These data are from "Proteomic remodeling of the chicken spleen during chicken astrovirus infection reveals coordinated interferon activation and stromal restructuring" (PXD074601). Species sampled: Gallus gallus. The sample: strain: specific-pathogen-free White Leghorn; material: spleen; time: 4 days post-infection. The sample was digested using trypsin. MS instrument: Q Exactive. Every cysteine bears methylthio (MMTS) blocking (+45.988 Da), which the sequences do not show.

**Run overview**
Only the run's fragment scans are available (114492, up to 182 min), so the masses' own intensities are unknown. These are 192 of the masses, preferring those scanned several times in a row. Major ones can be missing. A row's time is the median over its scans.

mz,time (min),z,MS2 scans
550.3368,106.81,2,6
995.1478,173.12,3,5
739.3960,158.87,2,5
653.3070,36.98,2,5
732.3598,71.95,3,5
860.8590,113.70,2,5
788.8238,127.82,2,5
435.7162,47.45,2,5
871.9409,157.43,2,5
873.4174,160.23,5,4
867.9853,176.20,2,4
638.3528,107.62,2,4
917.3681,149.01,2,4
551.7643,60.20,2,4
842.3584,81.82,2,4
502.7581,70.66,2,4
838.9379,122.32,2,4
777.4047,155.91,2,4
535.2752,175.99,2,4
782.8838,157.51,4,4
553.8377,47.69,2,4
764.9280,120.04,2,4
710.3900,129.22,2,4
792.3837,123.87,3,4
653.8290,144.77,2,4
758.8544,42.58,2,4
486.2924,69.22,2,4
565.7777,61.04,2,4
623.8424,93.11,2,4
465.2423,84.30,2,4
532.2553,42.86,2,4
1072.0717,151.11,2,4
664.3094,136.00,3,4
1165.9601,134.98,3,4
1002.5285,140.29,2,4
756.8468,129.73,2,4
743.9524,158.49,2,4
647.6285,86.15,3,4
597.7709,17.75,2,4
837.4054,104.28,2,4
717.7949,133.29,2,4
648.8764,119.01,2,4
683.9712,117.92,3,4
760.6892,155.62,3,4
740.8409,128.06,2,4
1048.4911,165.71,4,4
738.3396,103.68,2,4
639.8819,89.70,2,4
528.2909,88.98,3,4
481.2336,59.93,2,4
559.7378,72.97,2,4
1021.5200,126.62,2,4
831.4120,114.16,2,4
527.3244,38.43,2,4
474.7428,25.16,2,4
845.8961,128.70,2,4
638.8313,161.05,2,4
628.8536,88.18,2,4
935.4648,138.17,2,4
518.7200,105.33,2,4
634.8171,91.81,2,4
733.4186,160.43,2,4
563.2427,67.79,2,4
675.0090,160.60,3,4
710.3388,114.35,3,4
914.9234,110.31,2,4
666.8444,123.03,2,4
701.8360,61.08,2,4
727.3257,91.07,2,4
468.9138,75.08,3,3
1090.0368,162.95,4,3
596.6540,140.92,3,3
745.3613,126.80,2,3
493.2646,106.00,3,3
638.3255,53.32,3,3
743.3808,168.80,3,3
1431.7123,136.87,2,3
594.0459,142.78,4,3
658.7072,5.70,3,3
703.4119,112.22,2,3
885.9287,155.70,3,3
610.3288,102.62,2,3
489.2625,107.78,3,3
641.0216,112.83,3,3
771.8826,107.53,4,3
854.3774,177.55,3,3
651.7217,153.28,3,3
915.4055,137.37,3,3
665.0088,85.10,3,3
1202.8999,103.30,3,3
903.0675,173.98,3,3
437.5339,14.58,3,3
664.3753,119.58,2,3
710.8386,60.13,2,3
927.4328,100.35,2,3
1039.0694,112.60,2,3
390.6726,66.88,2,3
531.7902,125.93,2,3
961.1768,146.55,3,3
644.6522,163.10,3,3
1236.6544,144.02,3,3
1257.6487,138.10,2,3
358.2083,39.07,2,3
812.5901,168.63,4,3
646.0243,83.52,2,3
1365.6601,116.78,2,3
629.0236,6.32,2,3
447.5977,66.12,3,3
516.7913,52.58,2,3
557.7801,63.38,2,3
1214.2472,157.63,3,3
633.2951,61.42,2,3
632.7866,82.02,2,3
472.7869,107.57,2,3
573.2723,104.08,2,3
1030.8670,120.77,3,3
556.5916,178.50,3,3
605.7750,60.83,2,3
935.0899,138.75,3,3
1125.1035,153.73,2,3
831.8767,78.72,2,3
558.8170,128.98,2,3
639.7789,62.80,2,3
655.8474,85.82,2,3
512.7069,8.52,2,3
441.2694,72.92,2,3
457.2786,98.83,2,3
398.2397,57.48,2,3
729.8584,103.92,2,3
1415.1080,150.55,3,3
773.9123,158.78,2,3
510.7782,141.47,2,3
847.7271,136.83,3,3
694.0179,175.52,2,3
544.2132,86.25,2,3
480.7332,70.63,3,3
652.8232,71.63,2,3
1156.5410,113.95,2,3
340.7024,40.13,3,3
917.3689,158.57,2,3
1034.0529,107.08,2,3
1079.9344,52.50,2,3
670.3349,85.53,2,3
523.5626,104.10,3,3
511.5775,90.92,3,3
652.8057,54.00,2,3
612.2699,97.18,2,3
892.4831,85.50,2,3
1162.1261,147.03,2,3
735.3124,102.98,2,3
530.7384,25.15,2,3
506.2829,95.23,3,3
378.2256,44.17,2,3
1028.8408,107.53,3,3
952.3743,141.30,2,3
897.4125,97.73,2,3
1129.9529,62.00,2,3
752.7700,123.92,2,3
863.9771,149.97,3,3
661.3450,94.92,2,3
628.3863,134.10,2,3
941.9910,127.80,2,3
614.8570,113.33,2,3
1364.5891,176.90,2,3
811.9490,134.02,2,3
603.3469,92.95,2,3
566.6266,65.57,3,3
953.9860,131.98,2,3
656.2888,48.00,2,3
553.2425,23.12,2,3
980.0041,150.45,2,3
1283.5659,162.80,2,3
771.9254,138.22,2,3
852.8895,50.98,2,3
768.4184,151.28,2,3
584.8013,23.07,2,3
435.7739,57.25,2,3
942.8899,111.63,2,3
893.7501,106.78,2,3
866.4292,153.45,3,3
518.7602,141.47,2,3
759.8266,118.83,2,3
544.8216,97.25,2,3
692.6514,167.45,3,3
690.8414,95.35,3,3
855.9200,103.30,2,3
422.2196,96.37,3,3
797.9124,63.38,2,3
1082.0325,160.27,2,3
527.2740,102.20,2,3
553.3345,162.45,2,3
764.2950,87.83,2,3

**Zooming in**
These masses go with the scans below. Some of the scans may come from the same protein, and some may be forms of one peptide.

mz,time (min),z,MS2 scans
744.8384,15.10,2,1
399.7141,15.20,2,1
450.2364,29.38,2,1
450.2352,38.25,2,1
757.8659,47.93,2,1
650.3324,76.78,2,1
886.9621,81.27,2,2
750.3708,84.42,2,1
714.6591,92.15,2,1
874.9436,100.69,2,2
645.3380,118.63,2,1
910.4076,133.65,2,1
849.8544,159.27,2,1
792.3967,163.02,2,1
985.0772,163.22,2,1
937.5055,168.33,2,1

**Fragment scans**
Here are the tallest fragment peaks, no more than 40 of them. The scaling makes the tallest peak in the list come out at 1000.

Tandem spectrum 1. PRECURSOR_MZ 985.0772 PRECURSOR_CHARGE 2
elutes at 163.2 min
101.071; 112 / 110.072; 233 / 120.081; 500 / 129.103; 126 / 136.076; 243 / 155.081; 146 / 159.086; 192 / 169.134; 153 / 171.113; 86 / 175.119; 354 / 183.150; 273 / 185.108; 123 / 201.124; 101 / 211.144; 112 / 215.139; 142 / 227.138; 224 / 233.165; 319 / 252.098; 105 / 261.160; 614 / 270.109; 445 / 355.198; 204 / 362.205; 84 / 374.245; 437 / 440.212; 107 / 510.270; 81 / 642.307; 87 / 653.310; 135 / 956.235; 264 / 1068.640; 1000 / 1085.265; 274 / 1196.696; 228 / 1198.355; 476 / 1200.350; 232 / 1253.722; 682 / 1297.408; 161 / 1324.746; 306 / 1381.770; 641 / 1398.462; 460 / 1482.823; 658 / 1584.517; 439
Peaks accounted for:
| m/z | ion |
|---|---|
| 175.119 | y1+ |
| 1068.640 | y10+ |
| 1196.696 | y12+ |
| 1253.722 | y13+ |
| 1324.746 | y14+ |
| 1381.770 | y15+ |
| 1482.823 | y16+ |
| 261.160 | b2+ |
| 374.245 | b3+ |
| 233.165 | a2+ |
| 171.113 | int(AV) |
| 215.139 | int(LT) |
| 120.081 | imm. F |
Peptide candidates:
* FLLLTGAGGAPEVLALTAVR - 0.90
Protein: Zinc finger CCCH-type containing, antiviral 1 (ZC3HAV1, A0A8V0ZRG1)
Probable co-eluting peptide: DGPLGETVLECYNCGCR, charge 2, m/z 983.87; its peaks: b3+ 270.109, b5+ 440.212, y7+ 956.235, y9+ 1198.355

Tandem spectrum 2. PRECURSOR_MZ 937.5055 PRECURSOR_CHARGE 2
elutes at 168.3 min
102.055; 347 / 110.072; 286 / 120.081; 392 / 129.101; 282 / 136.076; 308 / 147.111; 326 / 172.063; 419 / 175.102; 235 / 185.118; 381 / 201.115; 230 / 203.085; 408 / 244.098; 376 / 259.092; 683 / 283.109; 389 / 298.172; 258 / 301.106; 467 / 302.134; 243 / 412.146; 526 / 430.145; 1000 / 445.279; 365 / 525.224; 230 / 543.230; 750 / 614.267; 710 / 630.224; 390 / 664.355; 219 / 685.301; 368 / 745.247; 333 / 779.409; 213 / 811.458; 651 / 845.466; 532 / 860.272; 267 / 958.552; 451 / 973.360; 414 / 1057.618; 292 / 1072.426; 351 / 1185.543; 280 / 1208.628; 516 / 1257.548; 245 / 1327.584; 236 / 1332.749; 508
Peaks accounted for:
| m/z | ion |
|---|---|
| 147.111 | y1+ |
| 445.279 | y4+ |
| 845.466 | y8+ |
| 958.552 | y9+ |
| 1057.618 | y10+ |
| 1332.749 | y12+ |
| 129.101 | y1-H2O+ |
| 412.146 | b4-NH3+ |
| 525.224 | b5-NH3+ |
| 102.055 | imm. E |
| 120.081 | imm. F |
Peptide candidates:
* QGNEIFQVIESAIAVQK - 0.90
Protein: Docking protein 2 (DOK2, A0A8V0ZAN7)

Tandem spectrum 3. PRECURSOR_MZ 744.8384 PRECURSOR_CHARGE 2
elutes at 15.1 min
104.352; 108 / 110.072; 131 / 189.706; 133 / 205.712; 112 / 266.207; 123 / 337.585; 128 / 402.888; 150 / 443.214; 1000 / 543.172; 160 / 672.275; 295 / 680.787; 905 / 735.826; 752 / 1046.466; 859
Peaks accounted for:
| m/z | ion |
|---|---|
| 443.214 | y3+ |
| 1046.466 | b8+ |
| 735.826 | parent-H2O++ |
| 110.072 | imm. H |
Peptide candidates:
* RFDFDYTTMHR - 0.45
* anything else - 0.55
Protein: Ubiquitin carboxyl-terminal hydrolase 47 (USP47, E1C1R4), if the peptide is right

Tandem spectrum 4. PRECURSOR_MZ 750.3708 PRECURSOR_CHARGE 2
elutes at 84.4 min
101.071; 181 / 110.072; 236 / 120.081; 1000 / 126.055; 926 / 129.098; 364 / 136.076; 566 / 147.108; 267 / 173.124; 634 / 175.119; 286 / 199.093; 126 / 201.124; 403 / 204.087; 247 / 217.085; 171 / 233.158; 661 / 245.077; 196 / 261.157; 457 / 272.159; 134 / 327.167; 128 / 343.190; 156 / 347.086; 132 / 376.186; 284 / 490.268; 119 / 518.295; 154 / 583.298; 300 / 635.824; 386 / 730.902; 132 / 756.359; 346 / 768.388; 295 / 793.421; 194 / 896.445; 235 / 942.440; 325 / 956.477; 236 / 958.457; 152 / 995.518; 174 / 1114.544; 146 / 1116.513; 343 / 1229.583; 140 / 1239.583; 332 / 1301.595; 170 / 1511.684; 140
Peaks accounted for:
| m/z | ion |
|---|---|
| 518.295 | y5+ |
| 768.388 | y7+ |
| 896.445 | y8+ |
| 995.518 | y9+ |
| 261.157 | b2+ |
| 376.186 | b3+ |
| 1239.583 | b11+ |
| 101.071 | imm. Q |
| 120.081 | imm. F |
| 136.076 | imm. Y |
Peptide candidates:
* FLDEVQSYSGINK - 0.99
Protein: Rho GTPase-activating protein 24 (ARHGAP24, A0A8V0XM50)

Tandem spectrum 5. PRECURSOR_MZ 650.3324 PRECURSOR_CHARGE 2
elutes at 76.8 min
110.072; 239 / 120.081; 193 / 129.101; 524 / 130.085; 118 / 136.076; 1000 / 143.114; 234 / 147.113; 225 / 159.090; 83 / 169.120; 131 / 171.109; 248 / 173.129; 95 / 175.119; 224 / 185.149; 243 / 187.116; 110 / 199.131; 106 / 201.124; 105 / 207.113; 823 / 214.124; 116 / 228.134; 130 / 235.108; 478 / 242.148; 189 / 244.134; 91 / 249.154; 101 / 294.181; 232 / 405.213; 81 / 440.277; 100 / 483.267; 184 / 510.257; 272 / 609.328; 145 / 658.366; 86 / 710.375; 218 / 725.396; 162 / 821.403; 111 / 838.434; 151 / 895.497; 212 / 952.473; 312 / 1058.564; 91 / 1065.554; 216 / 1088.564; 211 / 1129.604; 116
Peaks accounted for:
| m/z | ion |
|---|---|
| 147.113 | y1+ |
| 294.181 | y2+ |
| 510.257 | y4+ |
| 609.328 | y5+ |
| 710.375 | y6+ |
| 838.434 | y7+ |
| 952.473 | y8+ |
| 1065.554 | y9+ |
| 235.108 | b2+ |
| 129.101 | y1-H2O+ |
| 130.085 | y1-NH3+ |
| 405.213 | y3-H2O+ |
| 821.403 | y7-NH3+ |
| 207.113 | a2+ |
| 173.129 | int(TV-CO) |
| 201.124 | int(TV) |
| 228.134 | int(LN) |
| 120.081 | imm. F |
| 136.076 | imm. Y |
Peptide candidates:
* AYLNQTVSEFK - 0.99
Protein: Ubiquitin carboxyl-terminal hydrolase 47 (USP47, E1C1R4)

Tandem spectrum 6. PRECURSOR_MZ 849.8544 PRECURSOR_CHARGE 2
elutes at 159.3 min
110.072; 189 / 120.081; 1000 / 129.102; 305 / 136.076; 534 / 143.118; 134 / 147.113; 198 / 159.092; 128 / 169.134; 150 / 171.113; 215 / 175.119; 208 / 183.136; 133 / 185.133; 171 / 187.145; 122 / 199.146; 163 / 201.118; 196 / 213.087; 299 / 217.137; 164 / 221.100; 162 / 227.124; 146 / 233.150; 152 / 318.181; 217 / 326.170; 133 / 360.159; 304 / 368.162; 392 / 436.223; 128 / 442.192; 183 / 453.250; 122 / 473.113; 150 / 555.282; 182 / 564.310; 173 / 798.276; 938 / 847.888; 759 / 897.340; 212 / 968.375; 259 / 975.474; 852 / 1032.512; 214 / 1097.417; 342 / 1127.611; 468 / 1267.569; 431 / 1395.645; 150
Peaks accounted for:
| m/z | ion |
|---|---|
| 175.119 | y1+ |
| 473.113 | y3+ |
| 798.276 | y6+ |
| 897.340 | y7+ |
| 968.375 | y8+ |
| 1097.417 | y9+ |
| 360.159 | b3+ |
| 227.124 | b2-H2O+ |
| 217.137 | a2+ |
| 326.170 | int(PLD) |
Peptide candidates:
* LMDLEEAVPLDCCR - 0.99
Protein: Ubiquitin carboxyl-terminal hydrolase 47 (USP47, E1C1R4)

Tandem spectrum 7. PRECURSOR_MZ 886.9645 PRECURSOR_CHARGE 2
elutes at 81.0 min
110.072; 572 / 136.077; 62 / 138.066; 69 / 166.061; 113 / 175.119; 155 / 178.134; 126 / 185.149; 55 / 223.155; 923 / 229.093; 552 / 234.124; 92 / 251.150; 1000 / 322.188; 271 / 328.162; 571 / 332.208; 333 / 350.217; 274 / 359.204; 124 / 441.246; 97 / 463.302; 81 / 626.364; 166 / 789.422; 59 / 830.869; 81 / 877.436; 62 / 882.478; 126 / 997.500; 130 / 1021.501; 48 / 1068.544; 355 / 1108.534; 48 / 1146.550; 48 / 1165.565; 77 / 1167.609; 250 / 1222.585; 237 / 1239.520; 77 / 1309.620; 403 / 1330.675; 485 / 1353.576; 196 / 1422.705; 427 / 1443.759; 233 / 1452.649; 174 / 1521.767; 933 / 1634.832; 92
Peaks accounted for: nothing assigned
Peptide candidates: unidentified

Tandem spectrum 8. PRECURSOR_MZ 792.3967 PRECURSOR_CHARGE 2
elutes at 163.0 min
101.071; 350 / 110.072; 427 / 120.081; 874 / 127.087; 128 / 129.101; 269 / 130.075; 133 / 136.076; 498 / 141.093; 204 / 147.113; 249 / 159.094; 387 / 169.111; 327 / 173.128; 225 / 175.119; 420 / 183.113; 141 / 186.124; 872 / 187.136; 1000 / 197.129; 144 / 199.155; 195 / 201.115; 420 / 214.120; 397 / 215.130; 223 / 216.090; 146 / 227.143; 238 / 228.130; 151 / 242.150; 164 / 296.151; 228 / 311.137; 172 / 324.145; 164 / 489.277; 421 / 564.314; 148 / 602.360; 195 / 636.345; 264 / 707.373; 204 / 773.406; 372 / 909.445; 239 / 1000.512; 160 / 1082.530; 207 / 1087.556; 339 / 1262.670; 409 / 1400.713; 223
Peaks accounted for: nothing assigned
Peptide candidates: no peptide assigned

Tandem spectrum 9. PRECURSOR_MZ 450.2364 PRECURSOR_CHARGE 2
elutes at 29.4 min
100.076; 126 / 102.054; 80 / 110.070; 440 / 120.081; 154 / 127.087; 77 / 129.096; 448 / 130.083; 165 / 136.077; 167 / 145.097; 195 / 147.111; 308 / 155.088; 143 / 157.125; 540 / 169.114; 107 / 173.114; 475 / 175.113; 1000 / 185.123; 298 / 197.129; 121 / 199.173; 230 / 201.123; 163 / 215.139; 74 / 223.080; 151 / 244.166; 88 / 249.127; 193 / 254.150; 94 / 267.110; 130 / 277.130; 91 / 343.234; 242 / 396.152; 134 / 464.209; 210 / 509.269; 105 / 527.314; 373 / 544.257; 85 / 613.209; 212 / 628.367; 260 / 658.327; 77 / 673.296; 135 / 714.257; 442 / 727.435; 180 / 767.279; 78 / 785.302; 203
Peaks accounted for:
| m/z | ion |
|---|---|
| 147.111 | y1+ |
| 244.166 | y2+ |
| 267.110 | b2+ |
| 396.152 | b3+ |
| 102.054 | imm. E |
| 110.070 | imm. H |
| 120.081 | imm. F |
Peptide candidates:
* HEELFPK - 0.90
Protein: Rho GTPase-activating protein 24 (ARHGAP24, A0A8V0XM50)

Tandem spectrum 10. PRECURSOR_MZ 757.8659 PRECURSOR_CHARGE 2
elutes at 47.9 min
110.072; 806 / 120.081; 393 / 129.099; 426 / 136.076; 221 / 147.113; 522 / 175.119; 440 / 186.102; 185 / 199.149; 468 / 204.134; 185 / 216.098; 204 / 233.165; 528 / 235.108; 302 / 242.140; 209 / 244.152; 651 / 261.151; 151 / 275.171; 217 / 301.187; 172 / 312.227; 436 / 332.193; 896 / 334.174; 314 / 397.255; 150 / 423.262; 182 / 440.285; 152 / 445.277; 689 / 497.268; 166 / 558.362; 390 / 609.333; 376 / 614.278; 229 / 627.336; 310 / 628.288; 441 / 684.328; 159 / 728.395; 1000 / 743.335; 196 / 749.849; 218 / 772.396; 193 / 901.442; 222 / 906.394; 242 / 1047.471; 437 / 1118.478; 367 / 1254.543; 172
Peaks accounted for:
| m/z | ion |
|---|---|
| 147.113 | y1+ |
| 397.255 | y3+ |
| 609.333 | y5+ |
| 772.396 | y6+ |
| 901.442 | y7+ |
| 684.328 | y11++ |
| 743.335 | b6+ |
| 906.394 | b7+ |
| 1118.478 | b9+ |
| 233.165 | a2+ |
| 110.072 | imm. H |
| 120.081 | imm. F |
| 136.076 | imm. Y |
Peptide candidates:
* FLESHEYPDHIK - 0.99
Protein: Ubiquitin carboxyl-terminal hydrolase 47 (USP47, E1C1R4)

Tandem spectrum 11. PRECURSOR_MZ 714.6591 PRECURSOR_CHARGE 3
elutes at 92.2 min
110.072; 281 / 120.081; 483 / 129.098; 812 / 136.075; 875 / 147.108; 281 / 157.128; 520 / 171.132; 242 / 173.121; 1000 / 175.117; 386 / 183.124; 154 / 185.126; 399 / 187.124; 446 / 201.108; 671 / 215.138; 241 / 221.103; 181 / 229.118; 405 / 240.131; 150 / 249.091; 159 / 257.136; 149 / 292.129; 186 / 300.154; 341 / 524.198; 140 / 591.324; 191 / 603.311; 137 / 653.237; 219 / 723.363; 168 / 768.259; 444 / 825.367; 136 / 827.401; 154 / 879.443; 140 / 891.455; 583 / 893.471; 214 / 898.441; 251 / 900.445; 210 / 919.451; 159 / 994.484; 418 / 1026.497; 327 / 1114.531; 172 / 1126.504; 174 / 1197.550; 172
Peaks accounted for:
| m/z | ion |
|---|---|
| 175.117 | y1+ |
| 524.198 | y4+ |
| 653.237 | y5+ |
| 768.259 | y6+ |
| 825.367 | y15++ |
| 603.311 | b5-NH3+ |
| 136.075 | imm. Y |
Peptide candidates:
* SIYQKPSGDLGNLDEACER with an M+1 precursor - 0.90
Protein: Ubiquitin carboxyl-terminal hydrolase 47 (USP47, E1C1R4)

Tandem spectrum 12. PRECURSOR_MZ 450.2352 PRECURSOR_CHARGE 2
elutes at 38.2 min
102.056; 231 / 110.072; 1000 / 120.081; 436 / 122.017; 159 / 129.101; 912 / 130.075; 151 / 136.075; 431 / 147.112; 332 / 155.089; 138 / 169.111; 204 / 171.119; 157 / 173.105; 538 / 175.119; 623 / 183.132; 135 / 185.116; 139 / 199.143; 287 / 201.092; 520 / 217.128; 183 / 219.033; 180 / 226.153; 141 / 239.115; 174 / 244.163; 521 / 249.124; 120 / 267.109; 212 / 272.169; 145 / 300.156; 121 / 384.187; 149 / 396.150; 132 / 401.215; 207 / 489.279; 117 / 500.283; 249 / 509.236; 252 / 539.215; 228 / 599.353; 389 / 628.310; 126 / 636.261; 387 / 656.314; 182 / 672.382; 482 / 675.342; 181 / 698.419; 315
The same precursor as scan 9, but 9 min later. Recurring here: scan 9's b2+, b3+, y1+ and y2+.
Peaks accounted for:
| m/z | ion |
|---|---|
| 147.112 | y1+ |
| 244.163 | y2+ |
| 267.109 | b2+ |
| 396.150 | b3+ |
| 509.236 | b4+ |
| 656.314 | b5+ |
| 129.101 | y1-H2O+ |
| 226.153 | y2-H2O+ |
| 239.115 | a2+ |
| 628.310 | a5+ |
| 102.056 | imm. E |
| 110.072 | imm. H |
| 120.081 | imm. F |
Peptide candidates:
* HEELFPK - 0.99
Protein: Rho GTPase-activating protein 24 (ARHGAP24, A0A8V0XM50)

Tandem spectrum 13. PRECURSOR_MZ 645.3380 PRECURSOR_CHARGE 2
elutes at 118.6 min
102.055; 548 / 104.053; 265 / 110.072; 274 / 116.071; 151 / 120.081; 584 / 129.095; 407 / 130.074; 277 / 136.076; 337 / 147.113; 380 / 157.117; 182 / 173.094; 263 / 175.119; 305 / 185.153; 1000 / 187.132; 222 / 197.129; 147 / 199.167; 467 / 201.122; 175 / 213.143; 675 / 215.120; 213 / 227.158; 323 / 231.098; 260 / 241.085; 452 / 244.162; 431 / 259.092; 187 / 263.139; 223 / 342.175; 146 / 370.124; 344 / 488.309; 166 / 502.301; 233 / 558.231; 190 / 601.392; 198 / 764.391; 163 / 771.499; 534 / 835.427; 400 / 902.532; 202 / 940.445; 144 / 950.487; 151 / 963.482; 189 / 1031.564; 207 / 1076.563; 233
Peaks accounted for:
| m/z | ion |
|---|---|
| 147.113 | y1+ |
| 488.309 | y4+ |
| 601.392 | y5+ |
| 771.499 | y7+ |
| 902.532 | y8+ |
| 259.092 | b2+ |
| 241.085 | b2-H2O+ |
| 370.124 | b3-H2O+ |
| 102.055 | a1+ |
| 231.098 | a2+ |
| 104.053 | imm. M |
Peptide candidates:
* EEEMGLIELVK - 0.99
Protein: Rho GTPase-activating protein 24 (ARHGAP24, A0A8V0XM50)

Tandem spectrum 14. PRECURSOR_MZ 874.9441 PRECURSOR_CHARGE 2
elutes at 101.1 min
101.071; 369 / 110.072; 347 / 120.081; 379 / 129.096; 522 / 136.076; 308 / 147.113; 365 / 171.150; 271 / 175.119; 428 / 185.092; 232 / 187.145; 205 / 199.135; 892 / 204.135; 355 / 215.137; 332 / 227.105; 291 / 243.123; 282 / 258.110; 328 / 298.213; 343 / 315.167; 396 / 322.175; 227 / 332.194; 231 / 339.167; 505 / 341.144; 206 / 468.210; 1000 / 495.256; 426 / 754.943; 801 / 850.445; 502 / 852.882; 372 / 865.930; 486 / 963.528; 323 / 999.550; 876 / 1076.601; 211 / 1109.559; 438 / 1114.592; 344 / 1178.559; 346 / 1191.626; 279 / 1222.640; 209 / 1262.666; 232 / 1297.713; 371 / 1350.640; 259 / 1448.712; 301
Peaks accounted for:
| m/z | ion |
|---|---|
| 147.113 | y1+ |
| 204.135 | y2+ |
| 332.194 | y3+ |
| 495.256 | y4+ |
| 850.445 | y7+ |
| 963.528 | y8+ |
| 1076.601 | y9+ |
| 1191.626 | y10+ |
| 1262.666 | y11+ |
| 315.167 | y3-NH3+ |
| 341.144 | b3-H2O+ |
| 101.071 | a1+ |
| 865.930 | parent-H2O++ |
| 136.076 | imm. Y |
Peptide candidates:
* QTEQADLINQLYQGK - 0.99
Protein: Ubiquitin carboxyl-terminal hydrolase 47 (USP47, E1C1R4)

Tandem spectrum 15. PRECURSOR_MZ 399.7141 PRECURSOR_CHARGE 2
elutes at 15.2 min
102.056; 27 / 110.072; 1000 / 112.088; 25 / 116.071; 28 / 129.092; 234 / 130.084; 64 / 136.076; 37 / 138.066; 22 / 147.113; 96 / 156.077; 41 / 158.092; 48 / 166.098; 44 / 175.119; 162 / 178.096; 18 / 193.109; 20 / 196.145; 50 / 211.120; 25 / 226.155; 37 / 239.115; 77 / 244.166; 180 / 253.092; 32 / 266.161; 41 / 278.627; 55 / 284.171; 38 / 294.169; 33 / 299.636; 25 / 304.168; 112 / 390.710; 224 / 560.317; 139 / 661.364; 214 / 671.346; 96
Peaks accounted for: nothing assigned
Peptide candidates: unknown

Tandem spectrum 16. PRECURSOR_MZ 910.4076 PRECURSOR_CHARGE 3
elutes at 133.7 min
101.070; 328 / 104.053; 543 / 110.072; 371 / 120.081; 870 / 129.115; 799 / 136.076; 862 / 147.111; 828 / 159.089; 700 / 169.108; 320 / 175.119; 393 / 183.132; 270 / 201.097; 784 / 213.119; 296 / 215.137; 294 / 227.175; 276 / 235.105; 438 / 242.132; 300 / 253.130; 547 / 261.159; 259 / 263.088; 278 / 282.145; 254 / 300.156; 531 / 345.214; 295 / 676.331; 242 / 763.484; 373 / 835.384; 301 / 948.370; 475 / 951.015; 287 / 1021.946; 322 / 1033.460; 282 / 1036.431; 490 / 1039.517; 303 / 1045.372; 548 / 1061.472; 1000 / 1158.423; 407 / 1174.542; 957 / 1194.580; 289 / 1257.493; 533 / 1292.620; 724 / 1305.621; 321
Peaks accounted for:
| m/z | ion |
|---|---|
| 147.111 | y1+ |
| 676.331 | y5+ |
| 1036.431 | y8+ |
| 948.370 | b8+ |
| 1061.472 | b9+ |
| 1174.542 | b10+ |
| 1305.621 | b11+ |
| 101.070 | imm. Q |
| 104.053 | imm. M |
| 110.072 | imm. H |
| 136.076 | imm. Y |
| 159.089 | imm. W |
Peptide candidates:
* MTANHETYLLMASTQNDMEDWVK with an M+1 precursor - 0.85
* anything else - 0.15
Protein: Rho GTPase-activating protein 24 (ARHGAP24, A0A8V0XM50)

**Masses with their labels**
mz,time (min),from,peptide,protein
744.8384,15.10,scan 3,RFDFDYTTMHR (only a guess),"USP47, if the peptide is right"
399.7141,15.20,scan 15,unassigned,-
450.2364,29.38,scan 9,HEELFPK,ARHGAP24
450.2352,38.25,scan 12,HEELFPK,ARHGAP24
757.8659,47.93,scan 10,FLESHEYPDHIK,USP47
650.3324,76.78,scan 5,AYLNQTVSEFK,USP47
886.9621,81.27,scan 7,unassigned,-
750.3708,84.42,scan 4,FLDEVQSYSGINK,ARHGAP24
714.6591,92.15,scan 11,SIYQKPSGDLGNLDEACER with an M+1 precursor,USP47
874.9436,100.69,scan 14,QTEQADLINQLYQGK,USP47
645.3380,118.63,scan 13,EEEMGLIELVK,ARHGAP24
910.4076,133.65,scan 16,MTANHETYLLMASTQNDMEDWVK with an M+1 precursor,ARHGAP24
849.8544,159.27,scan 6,LMDLEEAVPLDCCR,USP47
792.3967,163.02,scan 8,unassigned,-
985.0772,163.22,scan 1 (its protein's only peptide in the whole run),FLLLTGAGGAPEVLALTAVR,ZC3HAV1 (rests on one peptide)
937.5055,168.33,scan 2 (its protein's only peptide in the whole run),QGNEIFQVIESAIAVQK,DOK2 (rests on one peptide)

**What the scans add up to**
- Scans 4, 9, 12, 13 and 16: 4 peptides of Rho GTPase-activating protein 24 (ARHGAP24, A0A8V0XM50). These scans cover residues 186-208, 331-341, 360-372 and 415-421 of its 836 residues.
- Scans 5, 6, 10, 11 and 14: 5 peptides of Ubiquitin carboxyl-terminal hydrolase 47 (USP47, E1C1R4). These scans cover residues 289-303, 571-582, 643-656, 735-745 and 839-857 of its 1375 residues. Scan 3 may belong here too.